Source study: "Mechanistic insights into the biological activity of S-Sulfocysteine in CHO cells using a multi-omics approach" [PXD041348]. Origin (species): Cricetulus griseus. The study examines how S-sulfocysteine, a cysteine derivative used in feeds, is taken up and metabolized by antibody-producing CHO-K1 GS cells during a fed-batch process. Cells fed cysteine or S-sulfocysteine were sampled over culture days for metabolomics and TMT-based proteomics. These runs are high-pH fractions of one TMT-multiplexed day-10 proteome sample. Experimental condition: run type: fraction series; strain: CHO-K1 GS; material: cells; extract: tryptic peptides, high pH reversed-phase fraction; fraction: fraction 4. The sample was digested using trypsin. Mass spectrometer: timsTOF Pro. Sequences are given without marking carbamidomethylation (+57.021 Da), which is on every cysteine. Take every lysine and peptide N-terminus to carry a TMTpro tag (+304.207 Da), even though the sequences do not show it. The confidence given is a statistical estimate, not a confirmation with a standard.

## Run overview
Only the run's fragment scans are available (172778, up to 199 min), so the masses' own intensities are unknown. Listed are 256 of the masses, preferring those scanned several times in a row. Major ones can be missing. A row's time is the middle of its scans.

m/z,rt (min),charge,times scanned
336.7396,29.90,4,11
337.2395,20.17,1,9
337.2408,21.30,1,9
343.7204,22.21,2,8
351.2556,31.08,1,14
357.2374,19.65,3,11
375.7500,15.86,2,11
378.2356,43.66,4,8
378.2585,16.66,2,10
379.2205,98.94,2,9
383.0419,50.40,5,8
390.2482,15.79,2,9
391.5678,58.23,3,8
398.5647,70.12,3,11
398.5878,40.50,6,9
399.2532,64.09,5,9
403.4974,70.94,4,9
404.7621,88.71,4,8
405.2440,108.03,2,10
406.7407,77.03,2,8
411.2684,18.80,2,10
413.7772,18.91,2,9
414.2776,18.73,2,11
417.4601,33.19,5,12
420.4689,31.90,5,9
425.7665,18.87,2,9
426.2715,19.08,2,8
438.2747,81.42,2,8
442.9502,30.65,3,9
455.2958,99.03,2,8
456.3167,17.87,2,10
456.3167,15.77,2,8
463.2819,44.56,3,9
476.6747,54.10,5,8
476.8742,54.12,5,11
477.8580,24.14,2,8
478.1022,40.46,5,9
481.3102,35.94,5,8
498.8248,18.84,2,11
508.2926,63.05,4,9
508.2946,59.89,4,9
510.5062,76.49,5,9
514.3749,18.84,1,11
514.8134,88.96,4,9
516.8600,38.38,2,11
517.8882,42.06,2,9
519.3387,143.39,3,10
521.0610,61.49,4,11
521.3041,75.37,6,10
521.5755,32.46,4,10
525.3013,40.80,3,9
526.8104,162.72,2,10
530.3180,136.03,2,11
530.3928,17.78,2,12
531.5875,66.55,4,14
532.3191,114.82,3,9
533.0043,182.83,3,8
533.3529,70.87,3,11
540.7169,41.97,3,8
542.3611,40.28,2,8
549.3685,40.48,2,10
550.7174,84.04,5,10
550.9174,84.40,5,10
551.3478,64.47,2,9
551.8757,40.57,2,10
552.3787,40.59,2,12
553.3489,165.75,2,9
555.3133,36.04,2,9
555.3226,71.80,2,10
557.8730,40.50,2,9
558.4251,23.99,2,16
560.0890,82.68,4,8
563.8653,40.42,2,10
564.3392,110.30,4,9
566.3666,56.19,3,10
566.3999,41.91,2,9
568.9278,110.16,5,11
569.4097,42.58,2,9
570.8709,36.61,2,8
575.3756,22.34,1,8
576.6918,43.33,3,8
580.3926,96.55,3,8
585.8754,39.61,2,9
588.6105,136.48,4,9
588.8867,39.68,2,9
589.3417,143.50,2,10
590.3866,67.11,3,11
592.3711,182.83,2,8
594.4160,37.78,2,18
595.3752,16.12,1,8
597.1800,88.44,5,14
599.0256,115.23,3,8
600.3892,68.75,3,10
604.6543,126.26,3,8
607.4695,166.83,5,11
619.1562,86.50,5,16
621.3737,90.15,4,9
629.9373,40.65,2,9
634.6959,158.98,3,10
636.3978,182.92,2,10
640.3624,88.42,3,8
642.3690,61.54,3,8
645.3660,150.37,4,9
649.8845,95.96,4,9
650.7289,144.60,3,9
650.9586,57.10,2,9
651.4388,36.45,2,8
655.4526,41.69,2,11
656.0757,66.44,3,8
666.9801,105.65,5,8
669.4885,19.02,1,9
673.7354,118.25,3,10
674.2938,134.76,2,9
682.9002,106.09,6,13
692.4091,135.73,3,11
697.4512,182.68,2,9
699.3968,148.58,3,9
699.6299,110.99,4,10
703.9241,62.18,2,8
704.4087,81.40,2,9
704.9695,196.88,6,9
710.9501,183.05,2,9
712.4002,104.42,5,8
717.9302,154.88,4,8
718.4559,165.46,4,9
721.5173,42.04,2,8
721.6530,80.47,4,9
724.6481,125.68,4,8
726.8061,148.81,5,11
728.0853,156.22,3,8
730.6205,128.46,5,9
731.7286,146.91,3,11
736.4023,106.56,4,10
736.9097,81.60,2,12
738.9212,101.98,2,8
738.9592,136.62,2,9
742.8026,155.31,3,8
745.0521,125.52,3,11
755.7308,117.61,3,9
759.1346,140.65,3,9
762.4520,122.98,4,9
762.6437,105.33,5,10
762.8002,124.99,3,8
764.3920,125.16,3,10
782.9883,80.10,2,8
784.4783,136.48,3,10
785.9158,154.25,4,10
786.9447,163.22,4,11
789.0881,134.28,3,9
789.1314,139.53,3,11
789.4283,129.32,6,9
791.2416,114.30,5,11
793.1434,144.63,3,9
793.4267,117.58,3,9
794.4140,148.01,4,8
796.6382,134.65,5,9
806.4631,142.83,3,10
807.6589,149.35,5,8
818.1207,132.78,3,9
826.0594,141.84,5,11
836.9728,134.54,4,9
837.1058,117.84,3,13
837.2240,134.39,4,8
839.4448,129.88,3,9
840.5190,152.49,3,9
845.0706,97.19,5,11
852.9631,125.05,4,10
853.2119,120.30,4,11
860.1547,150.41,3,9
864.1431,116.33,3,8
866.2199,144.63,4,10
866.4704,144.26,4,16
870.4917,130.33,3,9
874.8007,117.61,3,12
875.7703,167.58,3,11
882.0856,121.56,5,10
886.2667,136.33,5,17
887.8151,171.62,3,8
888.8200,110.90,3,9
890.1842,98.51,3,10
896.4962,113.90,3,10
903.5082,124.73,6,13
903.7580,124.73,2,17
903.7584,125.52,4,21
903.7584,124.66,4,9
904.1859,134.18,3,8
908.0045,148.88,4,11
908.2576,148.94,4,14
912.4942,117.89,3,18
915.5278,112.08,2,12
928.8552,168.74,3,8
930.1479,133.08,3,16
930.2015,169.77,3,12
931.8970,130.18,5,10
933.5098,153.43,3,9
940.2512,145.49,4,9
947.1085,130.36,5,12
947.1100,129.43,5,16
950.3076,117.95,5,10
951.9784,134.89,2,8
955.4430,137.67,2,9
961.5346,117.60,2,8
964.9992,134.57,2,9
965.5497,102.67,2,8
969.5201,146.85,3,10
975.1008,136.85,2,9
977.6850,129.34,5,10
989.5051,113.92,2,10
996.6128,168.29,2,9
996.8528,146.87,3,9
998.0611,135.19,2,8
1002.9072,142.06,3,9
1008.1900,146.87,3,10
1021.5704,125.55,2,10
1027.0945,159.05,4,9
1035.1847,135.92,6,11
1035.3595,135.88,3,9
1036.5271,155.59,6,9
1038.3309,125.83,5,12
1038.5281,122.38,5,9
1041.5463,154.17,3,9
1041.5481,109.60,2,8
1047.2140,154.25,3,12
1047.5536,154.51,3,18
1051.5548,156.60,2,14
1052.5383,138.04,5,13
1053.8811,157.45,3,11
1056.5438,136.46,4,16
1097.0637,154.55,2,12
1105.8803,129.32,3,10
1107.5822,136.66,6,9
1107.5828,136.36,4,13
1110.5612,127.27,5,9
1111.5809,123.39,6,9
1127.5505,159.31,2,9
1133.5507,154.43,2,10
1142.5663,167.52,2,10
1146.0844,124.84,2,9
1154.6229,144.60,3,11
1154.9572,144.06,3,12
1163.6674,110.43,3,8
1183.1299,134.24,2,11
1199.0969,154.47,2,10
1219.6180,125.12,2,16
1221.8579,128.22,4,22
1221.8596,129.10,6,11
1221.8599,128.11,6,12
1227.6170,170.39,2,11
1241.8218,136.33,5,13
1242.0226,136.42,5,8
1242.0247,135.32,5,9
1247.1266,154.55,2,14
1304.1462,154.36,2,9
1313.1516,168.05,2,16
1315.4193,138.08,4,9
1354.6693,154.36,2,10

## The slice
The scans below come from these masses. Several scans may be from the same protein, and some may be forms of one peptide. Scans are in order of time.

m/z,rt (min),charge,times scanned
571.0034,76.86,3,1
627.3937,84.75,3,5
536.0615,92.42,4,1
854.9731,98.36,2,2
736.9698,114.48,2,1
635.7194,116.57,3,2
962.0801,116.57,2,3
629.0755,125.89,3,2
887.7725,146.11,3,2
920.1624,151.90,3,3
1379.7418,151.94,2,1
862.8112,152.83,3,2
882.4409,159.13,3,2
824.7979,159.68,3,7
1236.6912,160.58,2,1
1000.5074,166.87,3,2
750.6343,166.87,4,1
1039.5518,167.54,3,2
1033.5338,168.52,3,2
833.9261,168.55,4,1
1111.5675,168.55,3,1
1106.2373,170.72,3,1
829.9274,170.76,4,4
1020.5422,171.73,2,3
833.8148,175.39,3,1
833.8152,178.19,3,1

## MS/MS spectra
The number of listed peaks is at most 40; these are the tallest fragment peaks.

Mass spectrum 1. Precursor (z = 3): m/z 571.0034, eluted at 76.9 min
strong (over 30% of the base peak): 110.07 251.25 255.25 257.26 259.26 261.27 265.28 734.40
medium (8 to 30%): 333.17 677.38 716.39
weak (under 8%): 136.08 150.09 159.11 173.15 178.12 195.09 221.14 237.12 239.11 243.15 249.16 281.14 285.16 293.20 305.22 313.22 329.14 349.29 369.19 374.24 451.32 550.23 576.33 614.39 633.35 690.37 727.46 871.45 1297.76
Call: S(-h2o)TTTGHLIYK (confidence 35%) or ST(-h2o)TTGHLIYK (confidence 15%) or STTT(-h2o)GHLIYK (confidence 15%) or STT(-h2o)TGHLIYK (confidence 15%) or none of these (confidence 20%)
The doubt is over which residue is modified.
Source protein: Elongation factor 1-alpha 1 (EEF1A1, P62629), if the peptide is right
Assigned peaks, assuming the first: 110.07 Imm-H | 136.08 Imm-Y | 305.22 tag ion | 374.24 b1 | 451.32 y1 | 576.33 b3 | 614.39 y2 | 677.38 b4 | 716.39 b5-H2O | 727.46 y3 | 734.40 b5 | 871.45 b6

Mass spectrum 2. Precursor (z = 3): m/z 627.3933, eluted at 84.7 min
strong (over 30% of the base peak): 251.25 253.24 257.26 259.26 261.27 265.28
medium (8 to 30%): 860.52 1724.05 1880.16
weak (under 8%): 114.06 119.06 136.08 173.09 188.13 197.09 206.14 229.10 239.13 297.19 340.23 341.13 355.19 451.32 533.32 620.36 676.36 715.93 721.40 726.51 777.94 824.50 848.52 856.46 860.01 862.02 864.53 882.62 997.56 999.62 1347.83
Call: EVSTYIKK (confidence 90%)
Source protein: Elongation factor 1-alpha 1 (EEF1A1, P62629)
Assigned peaks: 136.08 Imm-Y | 451.32 y1 | 533.32 b2 | 620.36 b3 | 721.40 b4 | 997.56 b6 | 1347.83 y6 | 1880.16 prec

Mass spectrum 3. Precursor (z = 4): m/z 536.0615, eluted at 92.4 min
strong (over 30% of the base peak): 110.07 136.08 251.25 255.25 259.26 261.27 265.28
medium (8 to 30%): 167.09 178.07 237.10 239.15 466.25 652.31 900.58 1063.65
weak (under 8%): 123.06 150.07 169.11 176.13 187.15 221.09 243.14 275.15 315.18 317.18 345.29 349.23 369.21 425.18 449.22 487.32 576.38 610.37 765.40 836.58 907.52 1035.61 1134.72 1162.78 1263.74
Call: KYYVTIIDAPGHR (confidence 70%) or none of these (confidence 30%)
Source protein: Elongation factor 1-alpha 1 (EEF1A1, P62629), if the peptide is right
Assigned peaks: 110.07 Imm-H | 136.08 Imm-Y | 449.22 y4-NH3 | 466.25 y4 | 652.31 y6 | 765.40 y7 | 900.58 b2 | 1063.65 b3 | 1263.74 b5

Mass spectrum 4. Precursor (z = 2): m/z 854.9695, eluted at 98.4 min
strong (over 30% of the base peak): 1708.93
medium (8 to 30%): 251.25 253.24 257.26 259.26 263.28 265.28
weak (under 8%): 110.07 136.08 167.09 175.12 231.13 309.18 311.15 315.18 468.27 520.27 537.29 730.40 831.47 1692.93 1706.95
Call: YYVTIIDAPGHR (confidence 90%)
Source protein: Elongation factor 1-alpha 1 (EEF1A1, P62629)
Assigned peaks: 110.07 Imm-H | 136.08 Imm-Y | 175.12 y1 | 468.27 b1 | 537.29 y5 | 730.40 b3 | 831.47 b4 | 1708.93 prec

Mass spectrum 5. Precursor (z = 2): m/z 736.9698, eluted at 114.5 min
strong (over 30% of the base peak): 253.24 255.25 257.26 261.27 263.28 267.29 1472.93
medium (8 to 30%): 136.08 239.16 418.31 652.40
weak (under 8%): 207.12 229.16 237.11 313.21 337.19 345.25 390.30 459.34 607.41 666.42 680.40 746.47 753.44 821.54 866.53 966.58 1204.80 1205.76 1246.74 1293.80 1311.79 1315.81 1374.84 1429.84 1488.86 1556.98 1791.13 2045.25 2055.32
Call: no reliable match

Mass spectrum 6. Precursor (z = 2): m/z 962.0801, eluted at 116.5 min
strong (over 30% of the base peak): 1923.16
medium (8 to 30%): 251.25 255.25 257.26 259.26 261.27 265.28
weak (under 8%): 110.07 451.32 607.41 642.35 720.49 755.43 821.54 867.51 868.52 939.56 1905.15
Call: EHALLAYTLGVK (confidence 90%)
Source protein: Elongation factor 1-alpha 1 (EEF1A1, P62629)
Assigned peaks: 110.07 Imm-H | 451.32 y1 | 607.41 y3 | 642.35 b3 | 720.49 y4 | 755.43 b4 | 821.54 y5 | 868.52 b5 | 939.56 b6 | 1923.16 prec

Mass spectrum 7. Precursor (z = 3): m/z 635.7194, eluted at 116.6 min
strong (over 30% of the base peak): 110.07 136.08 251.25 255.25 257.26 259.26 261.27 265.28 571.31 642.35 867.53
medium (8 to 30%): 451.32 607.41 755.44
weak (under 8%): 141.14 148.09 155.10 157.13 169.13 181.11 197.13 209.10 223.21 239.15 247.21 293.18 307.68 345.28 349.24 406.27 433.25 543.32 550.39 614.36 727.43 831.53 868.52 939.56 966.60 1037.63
Relative to scan 6, this peptide measures about 18.01 Da lighter. Recurring here: scan 6's b3, b4, b5, b6, y1 and y3.
Call: EHALLAYT(-h2o)LGVK (confidence 85%) or none of these (confidence 15%)
Source protein: Elongation factor 1-alpha 1 (EEF1A1, P62629)
Assigned peaks: 110.07 Imm-H | 136.08 Imm-Y | 406.27 a1 | 451.32 y1 | 543.32 a2 | 550.39 y2 | 571.31 b2 | 607.41 y3 | 614.36 a3 | 642.35 b3 | 755.44 b4 | 868.52 b5 | 939.56 b6 | 966.60 y6 | 1037.63 y7

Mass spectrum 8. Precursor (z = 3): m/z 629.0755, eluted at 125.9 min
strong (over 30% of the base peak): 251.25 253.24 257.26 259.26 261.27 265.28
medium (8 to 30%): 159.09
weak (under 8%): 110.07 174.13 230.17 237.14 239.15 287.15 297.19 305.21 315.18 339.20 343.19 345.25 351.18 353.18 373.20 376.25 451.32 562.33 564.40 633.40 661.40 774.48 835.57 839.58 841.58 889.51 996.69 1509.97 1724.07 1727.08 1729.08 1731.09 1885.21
Call: AWVLDKLK (confidence 90%)
Source protein: Elongation factor 1-alpha 1 (EEF1A1, P62629)
Assigned peaks: 159.09 Imm-W | 305.21 tag ion | 376.25 b1 | 451.32 y1 | 562.33 b2 | 564.40 y2 | 633.40 a3 | 661.40 b3 | 774.48 b4 | 889.51 b5 | 996.69 y3 | 1509.97 y7 | 1885.21 prec

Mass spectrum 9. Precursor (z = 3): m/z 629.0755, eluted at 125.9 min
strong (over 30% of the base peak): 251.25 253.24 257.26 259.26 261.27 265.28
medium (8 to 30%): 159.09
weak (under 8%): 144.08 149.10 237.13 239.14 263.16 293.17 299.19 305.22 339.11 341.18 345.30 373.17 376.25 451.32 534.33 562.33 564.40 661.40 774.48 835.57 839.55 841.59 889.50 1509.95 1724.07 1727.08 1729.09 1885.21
The same precursor as scan 8 and at about the same time. Recurring here: scan 8's b1, b2, b3, b4, b5, y1, y2 and y7.
Call: AWVLDKLK (confidence 90%)
Source protein: Elongation factor 1-alpha 1 (EEF1A1, P62629)
Assigned peaks: 159.09 Imm-W | 305.22 tag ion | 376.25 b1 | 451.32 y1 | 534.33 a2 | 562.33 b2 | 564.40 y2 | 661.40 b3 | 774.48 b4 | 889.50 b5 | 1509.95 y7 | 1885.21 prec

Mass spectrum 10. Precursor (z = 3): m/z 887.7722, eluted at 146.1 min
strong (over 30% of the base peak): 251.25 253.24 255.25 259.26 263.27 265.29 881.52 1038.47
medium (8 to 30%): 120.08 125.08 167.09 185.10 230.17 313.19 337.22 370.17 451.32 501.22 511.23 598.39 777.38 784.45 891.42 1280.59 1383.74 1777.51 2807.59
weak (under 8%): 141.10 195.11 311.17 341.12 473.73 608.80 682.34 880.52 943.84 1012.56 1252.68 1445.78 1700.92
Call: WNGDNM(ox)LEPSANMPWFK (confidence 99%)
Source protein: Elongation factor 1-alpha 1 (EEF1A1, P62629)
Assigned peaks: 120.08 Imm-F | 370.17 int(PSAN) | 451.32 y1 | 598.39 y2 | 777.38 b4 | 881.52 y4 | 891.42 b5 | 1012.56 y5 | 1038.47 b6 | 1280.59 b8

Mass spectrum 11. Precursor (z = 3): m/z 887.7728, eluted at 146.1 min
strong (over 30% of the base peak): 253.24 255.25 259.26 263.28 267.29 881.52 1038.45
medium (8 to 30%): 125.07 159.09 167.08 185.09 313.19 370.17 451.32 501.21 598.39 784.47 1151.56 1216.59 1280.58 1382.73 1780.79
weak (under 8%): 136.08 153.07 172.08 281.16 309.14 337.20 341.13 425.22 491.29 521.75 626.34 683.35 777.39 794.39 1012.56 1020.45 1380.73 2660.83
The same precursor as scan 10 and at about the same time. The peaks in common include that scan's b4, b6, b8, y1, y2, y4 and y5.
Call: WNGDNM(ox)LEPSANMPWFK (confidence 99%)
Source protein: Elongation factor 1-alpha 1 (EEF1A1, P62629)
Assigned peaks: 159.09 Imm-W | 370.17 int(PSAN) | 451.32 y1 | 491.29 b1 | 501.21 int(PSANM) | 598.39 y2 | 777.39 b4 | 784.47 y3 | 881.52 y4 | 1012.56 y5 | 1020.45 b6-H2O | 1038.45 b6 | 1151.56 b7 | 1216.59 b8-CH4SO | 1280.58 b8 | 1780.79 b13

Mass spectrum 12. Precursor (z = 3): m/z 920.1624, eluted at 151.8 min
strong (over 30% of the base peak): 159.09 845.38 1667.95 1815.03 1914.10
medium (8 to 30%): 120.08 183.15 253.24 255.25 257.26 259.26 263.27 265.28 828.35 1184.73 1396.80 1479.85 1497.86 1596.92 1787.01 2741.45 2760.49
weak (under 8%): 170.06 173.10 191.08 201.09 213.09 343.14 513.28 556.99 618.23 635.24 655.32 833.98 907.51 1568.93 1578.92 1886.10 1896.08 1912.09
Call: KIGYNPDTVAFVPISGWNGD (confidence 90%)
Source protein: Elongation factor 1-alpha 1 (EEF1A1, P62629)
Assigned peaks: 120.08 Imm-F | 159.09 Imm-W | 213.09 int(PD) | 635.24 y6 | 655.32 int(PISGWN) | 828.35 y8-NH3 | 845.38 y8 | 1184.73 b5 | 1396.80 b7 | 1479.85 b8-H2O | 1497.86 b8 | 1568.93 a9 | 1578.92 b9-H2O | 1596.92 b9 | 1667.95 b10 | 1815.03 b11 | 1886.10 a12 | 1896.08 b12-H2O | 1914.10 b12

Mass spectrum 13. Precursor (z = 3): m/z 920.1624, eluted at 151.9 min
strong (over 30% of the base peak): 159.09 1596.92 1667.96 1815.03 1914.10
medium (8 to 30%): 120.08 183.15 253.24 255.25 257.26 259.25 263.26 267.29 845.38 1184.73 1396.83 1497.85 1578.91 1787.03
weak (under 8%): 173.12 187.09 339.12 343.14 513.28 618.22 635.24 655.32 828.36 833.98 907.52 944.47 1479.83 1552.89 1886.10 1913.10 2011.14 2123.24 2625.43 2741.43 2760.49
The same precursor as scan 12 and at about the same time. The peaks in common include that scan's b5, b8, b9, b10, b11, b12, y6 and y8.
Call: KIGYNPDTVAFVPISGWNGD (confidence 99%)
Source protein: Elongation factor 1-alpha 1 (EEF1A1, P62629)
Assigned peaks: 120.08 Imm-F | 159.09 Imm-W | 618.22 y6-NH3 | 635.24 y6 | 655.32 int(PISGWN) | 828.36 y8-NH3 | 845.38 y8 | 1184.73 b5 | 1497.85 b8 | 1578.91 b9-H2O | 1596.92 b9 | 1667.96 b10 | 1787.03 a11 | 1815.03 b11 | 1886.10 a12 | 1914.10 b12 | 2011.14 b13 | 2625.43 b19

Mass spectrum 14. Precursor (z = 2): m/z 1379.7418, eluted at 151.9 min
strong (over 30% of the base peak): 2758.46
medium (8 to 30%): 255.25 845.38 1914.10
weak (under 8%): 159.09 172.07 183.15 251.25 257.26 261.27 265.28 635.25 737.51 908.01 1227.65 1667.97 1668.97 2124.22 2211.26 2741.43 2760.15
Same neutral mass as scan 12, in a different charge state and at about the same time. The peaks in common include scan 12's b10, b12, y6 and y8.
Call: KIGYNPDTVAFVPISGWNGD (confidence 90%)
Source protein: Elongation factor 1-alpha 1 (EEF1A1, P62629)
Assigned peaks: 159.09 Imm-W | 635.25 y6 | 737.51 b1 | 845.38 y8 | 908.01 b11^2+ | 1667.97 b10 | 1914.10 b12 | 2124.22 b14 | 2211.26 b15 | 2758.46 prec

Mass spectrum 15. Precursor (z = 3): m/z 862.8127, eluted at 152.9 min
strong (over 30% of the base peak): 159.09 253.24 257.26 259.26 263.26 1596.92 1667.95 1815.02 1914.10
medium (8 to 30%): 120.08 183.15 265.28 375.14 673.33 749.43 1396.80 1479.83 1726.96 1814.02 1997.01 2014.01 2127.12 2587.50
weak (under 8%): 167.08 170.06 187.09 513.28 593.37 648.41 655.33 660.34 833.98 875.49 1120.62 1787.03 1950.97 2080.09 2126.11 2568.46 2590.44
Relative to scan 12, the neutral mass is about 172.05 Da lighter. Shared peaks include scan 12's b7, b9, b10, b11 and b12. Moved by the same mass: that scan's y8 to 673.33 (y6 here).
Call: KIGYNPDTVAFVPISGWN (confidence 75%) or none of these (confidence 25%)
Source protein: Elongation factor 1-alpha 1 (EEF1A1, P62629), if the peptide is right
Assigned peaks: 120.08 Imm-F | 159.09 Imm-W | 655.33 y6-H2O | 673.33 y6 | 749.43 b8^2+ | 1396.80 b7 | 1479.83 b8-H2O | 1596.92 b9 | 1667.95 b10 | 1787.03 a11 | 1815.02 b11 | 1914.10 b12

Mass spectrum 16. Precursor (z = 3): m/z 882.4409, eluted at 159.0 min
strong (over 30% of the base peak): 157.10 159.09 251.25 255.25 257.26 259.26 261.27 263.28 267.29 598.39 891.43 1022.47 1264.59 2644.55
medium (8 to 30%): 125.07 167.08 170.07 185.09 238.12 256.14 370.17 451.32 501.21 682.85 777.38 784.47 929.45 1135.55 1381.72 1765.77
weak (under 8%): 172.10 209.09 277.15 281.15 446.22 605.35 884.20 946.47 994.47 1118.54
Against scan 10, this peptide measures about 15.99 Da lighter. The peaks in common include that scan's b4, b5, y1 and y2. Moved by the same mass: scan 10's b6 to 1022.47, b8 to 1264.59.
Call: WNGDNMLEPSANMPWFK (confidence 99%)
Source protein: Elongation factor 1-alpha 1 (EEF1A1, P62629)
Assigned peaks: 159.09 Imm-W | 370.17 int(PSAN) | 451.32 y1 | 501.21 int(PSANM) | 598.39 y2 | 682.85 y9-NH3^2+ | 777.38 b4 | 784.47 y3 | 891.43 b5 | 994.47 a6 | 1022.47 b6 | 1135.55 b7 | 1264.59 b8 | 1381.72 y9

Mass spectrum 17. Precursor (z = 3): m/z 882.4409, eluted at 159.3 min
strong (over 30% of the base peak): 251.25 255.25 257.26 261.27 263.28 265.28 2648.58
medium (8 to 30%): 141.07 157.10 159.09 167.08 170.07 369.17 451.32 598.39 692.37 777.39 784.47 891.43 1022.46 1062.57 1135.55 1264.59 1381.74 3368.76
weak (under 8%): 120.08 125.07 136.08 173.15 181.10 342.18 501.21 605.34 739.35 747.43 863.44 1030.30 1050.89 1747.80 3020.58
Same precursor as scan 16 and at about the same time. Recurring here: scan 16's b5, b6, b7, b8, y1, y2, y3 and y9.
Call: WNGDNMLEPSANMPWFK (confidence 99%)
Source protein: Elongation factor 1-alpha 1 (EEF1A1, P62629)
Assigned peaks: 120.08 Imm-F | 451.32 y1 | 598.39 y2 | 605.34 b2 | 777.39 b4 | 784.47 y3 | 891.43 b5 | 1022.46 b6 | 1135.55 b7 | 1264.59 b8 | 1381.74 y9

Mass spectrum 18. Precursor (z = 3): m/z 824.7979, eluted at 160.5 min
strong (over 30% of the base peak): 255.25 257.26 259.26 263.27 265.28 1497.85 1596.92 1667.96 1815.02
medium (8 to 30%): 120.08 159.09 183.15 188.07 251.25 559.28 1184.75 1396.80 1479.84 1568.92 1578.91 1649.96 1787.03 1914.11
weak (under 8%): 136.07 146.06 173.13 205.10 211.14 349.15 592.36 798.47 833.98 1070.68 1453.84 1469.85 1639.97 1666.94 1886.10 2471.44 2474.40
Relative to scan 12, the neutral mass is about 286.09 Da lighter. Recurring here: that scan's b7, b8, b9, b10 and b11. Moved by the same mass: that scan's y6 to 349.15 (y3 here), y8 to 559.28 (y5 here).
Call: KIGYNPDTVAFVPISGW (confidence 99%)
Source protein: Elongation factor 1-alpha 1 (EEF1A1, P62629)
Assigned peaks: 120.08 Imm-F | 136.07 Imm-Y | 159.09 Imm-W | 183.15 int(PI-CO) | 205.10 y1 | 211.14 int(PI) | 349.15 y3 | 559.28 y5 | 1070.68 b4 | 1396.80 b7 | 1469.85 a8 | 1479.84 b8-H2O | 1497.85 b8 | 1568.92 a9 | 1578.91 b9-H2O | 1596.92 b9 | 1639.97 a10 | 1667.96 b10 | 1787.03 a11 | 1815.02 b11

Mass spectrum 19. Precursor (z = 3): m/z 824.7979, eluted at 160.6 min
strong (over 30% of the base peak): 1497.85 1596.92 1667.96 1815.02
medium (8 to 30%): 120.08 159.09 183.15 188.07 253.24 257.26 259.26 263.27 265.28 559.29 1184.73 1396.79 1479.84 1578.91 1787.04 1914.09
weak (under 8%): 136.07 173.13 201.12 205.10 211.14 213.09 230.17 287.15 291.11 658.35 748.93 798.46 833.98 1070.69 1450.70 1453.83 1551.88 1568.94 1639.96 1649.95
The same precursor as scan 18 and at about the same time. Shared peaks include scan 18's b4, b8, b9, b10, b11, y1 and y5.
Call: KIGYNPDTVAFVPISGW (confidence 99%)
Source protein: Elongation factor 1-alpha 1 (EEF1A1, P62629)
Assigned peaks: 120.08 Imm-F | 136.07 Imm-Y | 159.09 Imm-W | 183.15 int(PI-CO) | 205.10 y1 | 211.14 int(PI) | 213.09 int(PD) | 559.29 y5 | 658.35 y6 | 1070.69 b4 | 1184.73 b5 | 1479.84 b8-H2O | 1497.85 b8 | 1578.91 b9-H2O | 1596.92 b9 | 1639.96 a10 | 1649.95 b10-H2O | 1667.96 b10 | 1787.04 a11 | 1815.02 b11 | 1914.09 b12

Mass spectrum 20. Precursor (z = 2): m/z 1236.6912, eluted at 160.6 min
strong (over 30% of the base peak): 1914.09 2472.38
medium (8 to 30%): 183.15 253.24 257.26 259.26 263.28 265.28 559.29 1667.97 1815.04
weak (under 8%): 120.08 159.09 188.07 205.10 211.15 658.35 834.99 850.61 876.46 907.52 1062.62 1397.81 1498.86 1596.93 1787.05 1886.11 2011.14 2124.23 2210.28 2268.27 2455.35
The same neutral mass as scan 18, at another charge and at about the same time. The peaks in common include scan 18's b9, b10, b11, y1 and y5.
Call: KIGYNPDTVAFVPISGW (confidence 99%)
Source protein: Elongation factor 1-alpha 1 (EEF1A1, P62629)
Assigned peaks: 120.08 Imm-F | 159.09 Imm-W | 205.10 y1 | 211.15 int(PI) | 559.29 y5 | 658.35 y6 | 850.61 b2 | 876.46 y8 | 1062.62 b14^2+ | 1596.93 b9 | 1667.97 b10 | 1815.04 b11 | 1914.09 b12 | 2011.14 b13 | 2124.23 b14 | 2268.27 b16 | 2472.38 prec

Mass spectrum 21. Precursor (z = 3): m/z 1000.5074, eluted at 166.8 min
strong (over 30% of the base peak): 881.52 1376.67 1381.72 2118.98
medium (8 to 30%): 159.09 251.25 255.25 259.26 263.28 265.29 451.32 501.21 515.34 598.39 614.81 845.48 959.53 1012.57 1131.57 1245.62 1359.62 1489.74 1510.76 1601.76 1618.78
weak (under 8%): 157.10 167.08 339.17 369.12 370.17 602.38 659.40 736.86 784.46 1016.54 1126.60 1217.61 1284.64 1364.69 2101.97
Relative to scan 16, the neutral mass is about 354.20 Da heavier. Shared peaks include scan 16's y1, y2, y3 and y9. Moved by the same mass: scan 16's b4 to 1131.57 (b8 here), b5 to 1245.62 (b9 here), b6 to 1376.67 (b10 here), b7 to 1489.74 (b11 here), b8 to 1618.78 (b12 here).
Call: PISGWNGDNMLEPSANMPWFK (confidence 99%)
Source protein: Elongation factor 1-alpha 1 (EEF1A1, P62629)
Assigned peaks: 159.09 Imm-W | 370.17 int(PSAN) | 451.32 y1 | 501.21 int(PSANM) | 515.34 b2 | 598.39 y2 | 602.38 b3 | 659.40 b4 | 784.46 y3 | 845.48 b5 | 881.52 y4 | 959.53 b6 | 1012.57 y5 | 1016.54 b7 | 1126.60 y6 | 1131.57 b8 | 1245.62 b9 | 1359.62 b10-NH3 | 1364.69 y9-NH3 | 1376.67 b10 | 1381.72 y9 | 1489.74 b11 | 1510.76 y10 | 1601.76 b12-NH3 | 1618.78 b12 | 2101.97 b17-NH3 | 2118.98 b17

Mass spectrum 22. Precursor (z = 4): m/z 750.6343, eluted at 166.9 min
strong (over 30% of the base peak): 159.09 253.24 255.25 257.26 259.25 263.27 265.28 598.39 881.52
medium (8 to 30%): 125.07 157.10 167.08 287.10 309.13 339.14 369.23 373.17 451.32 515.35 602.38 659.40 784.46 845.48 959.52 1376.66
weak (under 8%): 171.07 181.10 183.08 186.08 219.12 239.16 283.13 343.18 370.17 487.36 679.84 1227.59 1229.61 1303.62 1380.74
Same neutral mass as scan 21, in a different charge state and at about the same time. The peaks in common include scan 21's b4, b5, b6, b10, y1, y2, y3 and y4.
Call: PISGWNGDNMLEPSANMPWFK (confidence 99%)
Source protein: Elongation factor 1-alpha 1 (EEF1A1, P62629)
Assigned peaks: 159.09 Imm-W | 287.10 int(NGD) | 370.17 int(PSAN) | 451.32 y1 | 487.36 a2 | 515.35 b2 | 598.39 y2 | 602.38 b3 | 659.40 b4 | 784.46 y3 | 845.48 b5 | 881.52 y4 | 959.52 b6 | 1227.59 b9-H2O | 1376.66 b10

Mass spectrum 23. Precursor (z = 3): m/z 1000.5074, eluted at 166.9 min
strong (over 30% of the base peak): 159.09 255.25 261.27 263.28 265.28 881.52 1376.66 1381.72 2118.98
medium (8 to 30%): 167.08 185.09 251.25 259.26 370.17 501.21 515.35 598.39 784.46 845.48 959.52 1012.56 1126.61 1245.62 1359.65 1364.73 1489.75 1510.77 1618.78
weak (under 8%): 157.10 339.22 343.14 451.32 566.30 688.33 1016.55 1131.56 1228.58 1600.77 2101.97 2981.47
Same precursor as scan 21 and at about the same time. The peaks in common include scan 21's y1, y2, y3, y4, y5, y6, y9 and y10.
Call: PISGWNGDNMLEPSANMPWFK (confidence 99%)
Source protein: Elongation factor 1-alpha 1 (EEF1A1, P62629)
Assigned peaks: 157.10 int(PS-CO) | 159.09 Imm-W | 185.09 int(PS) | 370.17 int(PSAN) | 451.32 y1 | 501.21 int(PSANM) | 515.35 b2 | 598.39 y2 | 784.46 y3 | 845.48 b5 | 881.52 y4 | 959.52 b6 | 1012.56 y5 | 1016.55 b7 | 1126.61 y6 | 1131.56 b8 | 1228.58 b9-NH3 | 1245.62 b9 | 1359.65 b10-NH3 | 1376.66 b10 | 1381.72 y9 | 1489.75 b11 | 1510.77 y10 | 1600.77 b12-H2O | 1618.78 b12 | 2101.97 b17-NH3 | 2118.98 b17

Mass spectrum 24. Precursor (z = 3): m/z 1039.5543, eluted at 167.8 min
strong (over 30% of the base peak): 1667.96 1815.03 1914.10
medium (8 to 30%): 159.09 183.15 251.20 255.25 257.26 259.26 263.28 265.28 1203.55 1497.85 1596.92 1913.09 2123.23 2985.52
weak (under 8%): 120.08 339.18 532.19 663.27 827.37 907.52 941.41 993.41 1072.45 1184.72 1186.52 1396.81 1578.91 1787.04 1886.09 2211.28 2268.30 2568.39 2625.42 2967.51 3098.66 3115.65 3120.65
Compared with scan 14, this peptide measures about 358.17 Da heavier. Recurring here: scan 14's b10, b12 and b15. Shifted by that mass: scan 14's y6 to 993.41 (y9 here), y8 to 1203.55 (y11 here).
Call: KIGYNPDTVAFVPISGWNGDNML (confidence 99%)
Source protein: Elongation factor 1-alpha 1 (EEF1A1, P62629)
Assigned peaks: 120.08 Imm-F | 159.09 Imm-W | 663.27 y6 | 993.41 y9 | 1184.72 b5 | 1186.52 y11-NH3 | 1203.55 y11 | 1396.81 b7 | 1497.85 b8 | 1578.91 b9-H2O | 1596.92 b9 | 1667.96 b10 | 1787.04 a11 | 1815.03 b11 | 1886.09 a12 | 1914.10 b12 | 2211.28 b15 | 2268.30 b16 | 2568.39 b18 | 2625.42 b19 | 2967.51 b22-H2O | 2985.52 b22

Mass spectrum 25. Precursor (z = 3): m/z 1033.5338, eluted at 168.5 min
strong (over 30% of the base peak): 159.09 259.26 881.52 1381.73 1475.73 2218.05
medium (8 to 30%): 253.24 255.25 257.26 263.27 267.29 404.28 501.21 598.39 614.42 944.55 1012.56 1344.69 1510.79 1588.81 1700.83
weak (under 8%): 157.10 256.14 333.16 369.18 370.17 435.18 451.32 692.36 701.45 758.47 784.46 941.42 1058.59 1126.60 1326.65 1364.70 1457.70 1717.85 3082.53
Relative to scan 22, the neutral mass is about 99.07 Da heavier. Recurring here: that scan's y1, y2, y3 and y4. Moved by the same mass: scan 22's b2 to 614.42 (b3 here), b3 to 701.45 (b4 here), b4 to 758.47 (b5 here), b5 to 944.55 (b6 here), b6 to 1058.59 (b7 here).
Call: VPISGWNGDNMLEPSANMPWFK (confidence 99%)
Source protein: Elongation factor 1-alpha 1 (EEF1A1, P62629)
Assigned peaks: 159.09 Imm-W | 370.17 int(PSAN) | 404.28 b1 | 451.32 y1 | 501.21 int(PSANM) | 598.39 y2 | 614.42 b3 | 701.45 b4 | 758.47 b5 | 784.46 y3 | 881.52 y4 | 944.55 b6 | 1012.56 y5 | 1058.59 b7 | 1126.60 y6 | 1344.69 b10 | 1364.70 y9-NH3 | 1381.73 y9 | 1457.70 b11-H2O | 1475.73 b11 | 1588.81 b12 | 1700.83 b13-NH3 | 1717.85 b13 | 2218.05 b18

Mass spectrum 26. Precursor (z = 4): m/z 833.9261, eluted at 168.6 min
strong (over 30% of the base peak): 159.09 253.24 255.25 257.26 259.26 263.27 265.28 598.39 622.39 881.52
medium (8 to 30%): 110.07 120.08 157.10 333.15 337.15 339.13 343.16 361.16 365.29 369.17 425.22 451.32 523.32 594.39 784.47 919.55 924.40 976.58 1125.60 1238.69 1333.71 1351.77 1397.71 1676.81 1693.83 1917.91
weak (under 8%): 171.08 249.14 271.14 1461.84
Against scan 11, this peptide measures about 671.38 Da heavier. Shared peaks include scan 11's y1, y2, y3 and y4.
Call: AFVPISGWNGDNMLEPSANM(ox)PWFK (confidence 85%) or none of these (confidence 15%)
Source protein: Elongation factor 1-alpha 1 (EEF1A1, P62629)
Assigned peaks: 120.08 Imm-F | 159.09 Imm-W | 451.32 y1 | 523.32 b2 | 594.39 a3 | 598.39 y2 | 622.39 b3 | 784.47 y3 | 881.52 y4 | 919.55 b6 | 976.58 b7 | 1333.71 b10 | 1397.71 y9 | 1676.81 b13-NH3 | 1693.83 b13

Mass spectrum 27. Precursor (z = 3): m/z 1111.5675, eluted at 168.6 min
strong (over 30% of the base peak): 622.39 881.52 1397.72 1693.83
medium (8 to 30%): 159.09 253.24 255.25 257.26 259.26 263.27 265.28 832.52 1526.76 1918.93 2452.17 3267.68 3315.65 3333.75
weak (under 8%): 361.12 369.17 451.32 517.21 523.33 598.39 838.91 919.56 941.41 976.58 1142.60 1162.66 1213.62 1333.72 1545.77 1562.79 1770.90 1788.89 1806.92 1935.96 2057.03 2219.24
Same neutral mass as scan 26, at another charge and at about the same time. The peaks in common include that scan's b6, b7, b10, b13, y1, y2, y4 and y9.
Call: AFVPISGWNGDNMLEPSANM(ox)PWFK (confidence 99%)
Source protein: Elongation factor 1-alpha 1 (EEF1A1, P62629)
Assigned peaks: 159.09 Imm-W | 451.32 y1 | 517.21 int(PSANM(ox)) | 598.39 y2 | 622.39 b3 | 832.52 b5 | 881.52 y4 | 919.56 b6 | 976.58 b7 | 1142.60 y6 | 1162.66 b8 | 1213.62 y7 | 1333.72 b10 | 1397.72 y9 | 1526.76 y10 | 1545.77 b12-NH3 | 1562.79 b12 | 1693.83 b13 | 1770.90 y12 | 1788.89 b14-H2O | 1806.92 b14 | 1918.93 b15-NH3 | 1935.96 b15 | 2452.17 b20

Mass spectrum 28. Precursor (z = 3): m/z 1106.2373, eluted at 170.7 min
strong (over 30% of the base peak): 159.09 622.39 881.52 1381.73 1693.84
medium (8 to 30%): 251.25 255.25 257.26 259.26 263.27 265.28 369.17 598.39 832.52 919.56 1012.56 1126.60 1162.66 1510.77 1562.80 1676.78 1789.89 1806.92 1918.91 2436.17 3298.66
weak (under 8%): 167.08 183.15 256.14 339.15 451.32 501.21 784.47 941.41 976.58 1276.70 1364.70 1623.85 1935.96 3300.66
Against scan 26, the neutral mass is about 15.99 Da lighter. The peaks in common include scan 26's b3, b6, b7, b13, y1, y2, y3 and y4. Moved by the same mass: scan 26's y9 to 1381.73.
Call: AFVPISGWNGDNMLEPSANMPWFK (confidence 99%)
Source protein: Elongation factor 1-alpha 1 (EEF1A1, P62629)
Assigned peaks: 159.09 Imm-W | 451.32 y1 | 501.21 int(PSANM) | 598.39 y2 | 622.39 b3 | 784.47 y3 | 832.52 b5 | 881.52 y4 | 919.56 b6 | 976.58 b7 | 1012.56 y5 | 1126.60 y6 | 1162.66 b8 | 1276.70 b9 | 1364.70 y9-NH3 | 1381.73 y9 | 1510.77 y10 | 1562.80 b12 | 1623.85 y11 | 1693.84 b13 | 1789.89 b14-NH3 | 1806.92 b14 | 1935.96 b15 | 2436.17 b20

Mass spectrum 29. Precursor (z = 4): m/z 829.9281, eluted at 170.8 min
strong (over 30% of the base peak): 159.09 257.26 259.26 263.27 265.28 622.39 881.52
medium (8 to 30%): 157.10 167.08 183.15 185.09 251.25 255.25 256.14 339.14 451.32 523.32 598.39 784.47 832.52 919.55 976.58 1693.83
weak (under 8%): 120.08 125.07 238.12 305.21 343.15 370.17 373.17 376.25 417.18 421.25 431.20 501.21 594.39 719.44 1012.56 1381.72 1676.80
The same neutral mass as scan 28, at another charge and at about the same time. The peaks in common include that scan's b7, b13, y1, y2, y3, y4, y5 and y9.
Call: AFVPISGWNGDNMLEPSANMPWFK (confidence 99%)
Source protein: Elongation factor 1-alpha 1 (EEF1A1, P62629)
Assigned peaks: 120.08 Imm-F | 157.10 int(PS-CO) | 159.09 Imm-W | 167.08 int(PS-H2O) | 185.09 int(PS) | 305.21 tag ion | 370.17 int(PSAN) | 376.25 b1 | 431.20 int(PWF) | 451.32 y1 | 501.21 int(PSANM) | 523.32 b2 | 594.39 a3 | 598.39 y2 | 622.39 b3 | 719.44 b4 | 784.47 y3 | 832.52 b5 | 881.52 y4 | 919.55 b6 | 976.58 b7 | 1012.56 y5 | 1381.72 y9 | 1676.80 b13-NH3 | 1693.83 b13

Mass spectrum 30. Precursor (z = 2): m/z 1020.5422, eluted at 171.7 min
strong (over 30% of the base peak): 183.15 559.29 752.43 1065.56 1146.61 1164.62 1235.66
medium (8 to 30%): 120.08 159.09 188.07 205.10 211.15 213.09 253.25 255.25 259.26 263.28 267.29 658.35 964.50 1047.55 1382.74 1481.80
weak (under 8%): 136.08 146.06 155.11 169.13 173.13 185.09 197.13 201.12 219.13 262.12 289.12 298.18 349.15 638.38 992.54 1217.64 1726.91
Against scan 20, this peptide measures about 432.30 Da lighter. Shared peaks include scan 20's y1, y5 and y6. Moved by the same mass: scan 20's b9 to 1164.62 (b8 here), b10 to 1235.66 (b9 here), b11 to 1382.74 (b10 here), b12 to 1481.80 (b11 here).
Call: IGYNPDTVAFVPISGW (confidence 99%)
Source protein: Elongation factor 1-alpha 1 (EEF1A1, P62629)
Assigned peaks: 120.08 Imm-F | 136.08 Imm-Y | 159.09 Imm-W | 169.13 int(VP-CO) | 173.13 int(TV-CO) | 183.15 int(PI-CO) | 185.09 int(PD-CO) | 197.13 int(VP) | 201.12 int(TV) | 205.10 y1 | 211.15 int(PI) | 213.09 int(PD) | 262.12 y2 | 298.18 int(PIS) | 349.15 y3 | 559.29 y5 | 638.38 b3 | 658.35 y6 | 752.43 b4 | 964.50 b6 | 1047.55 b7-H2O | 1065.56 b7 | 1146.61 b8-H2O | 1164.62 b8 | 1217.64 b9-H2O | 1235.66 b9 | 1382.74 b10 | 1481.80 b11

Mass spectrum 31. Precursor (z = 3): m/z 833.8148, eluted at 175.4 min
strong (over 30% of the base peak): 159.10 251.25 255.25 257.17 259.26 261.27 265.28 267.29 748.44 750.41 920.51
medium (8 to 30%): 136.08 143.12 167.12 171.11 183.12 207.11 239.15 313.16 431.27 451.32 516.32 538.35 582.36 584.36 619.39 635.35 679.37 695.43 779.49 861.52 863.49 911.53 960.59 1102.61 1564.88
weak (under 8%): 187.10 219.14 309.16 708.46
Call: CAVLIVAAGVGEFEAGISK (confidence 90%)
Source protein: Elongation factor 1-alpha 1 (EEF1A1, P62629)
Assigned peaks: 451.32 y1 | 538.35 y2 | 635.35 b3 | 708.46 y4 | 748.44 b4 | 779.49 y5 | 861.52 b5 | 960.59 b6

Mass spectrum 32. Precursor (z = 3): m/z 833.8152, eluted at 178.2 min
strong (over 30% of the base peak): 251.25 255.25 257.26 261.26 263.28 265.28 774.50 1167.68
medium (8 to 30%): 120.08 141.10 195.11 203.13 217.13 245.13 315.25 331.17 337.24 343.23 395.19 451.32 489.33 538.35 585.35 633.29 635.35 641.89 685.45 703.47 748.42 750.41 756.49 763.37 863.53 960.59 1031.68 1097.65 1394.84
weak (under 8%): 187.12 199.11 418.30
Call: CAVLIVAAGVGEFEAGISK (confidence 40%) or none of these (confidence 60%)
Source protein: Elongation factor 1-alpha 1 (EEF1A1, P62629), if the peptide is right
Assigned peaks: 120.08 Imm-F | 451.32 y1 | 538.35 y2 | 635.35 b3 | 748.42 b4 | 960.59 b6

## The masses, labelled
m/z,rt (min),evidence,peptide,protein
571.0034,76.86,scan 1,S(-h2o)TTTGHLIYK (only a guess),"EEF1A1, if the peptide is right"
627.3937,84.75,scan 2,EVSTYIKK,EEF1A1
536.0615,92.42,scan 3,KYYVTIIDAPGHR (uncertain),"EEF1A1, if the peptide is right"
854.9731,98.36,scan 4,YYVTIIDAPGHR,EEF1A1
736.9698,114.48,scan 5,unknown,-
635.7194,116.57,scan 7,EHALLAYT(-h2o)LGVK,EEF1A1
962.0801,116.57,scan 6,EHALLAYTLGVK,EEF1A1
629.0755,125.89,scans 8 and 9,AWVLDKLK,EEF1A1
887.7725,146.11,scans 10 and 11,WNGDNM(ox)LEPSANMPWFK,EEF1A1
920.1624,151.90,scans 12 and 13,KIGYNPDTVAFVPISGWNGD,EEF1A1
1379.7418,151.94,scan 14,KIGYNPDTVAFVPISGWNGD,EEF1A1
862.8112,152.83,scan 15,KIGYNPDTVAFVPISGWN (uncertain),"EEF1A1, if the peptide is right"
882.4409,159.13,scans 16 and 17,WNGDNMLEPSANMPWFK,EEF1A1
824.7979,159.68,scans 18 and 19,KIGYNPDTVAFVPISGW,EEF1A1
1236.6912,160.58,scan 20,KIGYNPDTVAFVPISGW,EEF1A1
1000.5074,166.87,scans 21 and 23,PISGWNGDNMLEPSANMPWFK,EEF1A1
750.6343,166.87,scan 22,PISGWNGDNMLEPSANMPWFK,EEF1A1
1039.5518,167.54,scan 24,KIGYNPDTVAFVPISGWNGDNML,EEF1A1
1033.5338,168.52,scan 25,VPISGWNGDNMLEPSANMPWFK,EEF1A1
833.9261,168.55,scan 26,AFVPISGWNGDNMLEPSANM(ox)PWFK,EEF1A1
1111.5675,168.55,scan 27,AFVPISGWNGDNMLEPSANM(ox)PWFK,EEF1A1
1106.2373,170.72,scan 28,AFVPISGWNGDNMLEPSANMPWFK,EEF1A1
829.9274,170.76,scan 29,AFVPISGWNGDNMLEPSANMPWFK,EEF1A1
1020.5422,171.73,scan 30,IGYNPDTVAFVPISGW,EEF1A1
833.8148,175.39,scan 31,CAVLIVAAGVGEFEAGISK,EEF1A1
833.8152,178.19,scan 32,CAVLIVAAGVGEFEAGISK (only a guess),"EEF1A1, if the peptide is right"

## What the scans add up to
- Scans 2, 4, 6, 7, 8, 9, 10, 11, 12, 13, 14, 16, 17, 18, 19, 20, 21, 22, 23, 24, 25, 26, 27, 28, 29, 30 and 31: 13 peptides of Elongation factor 1-alpha 1 (EEF1A1, P62629). These scans cover residues 57-64, 85-96, 111-129, 135-146 and 173-212 of its 462 residues. Scans 1, 3, 15 and 32 may belong here too.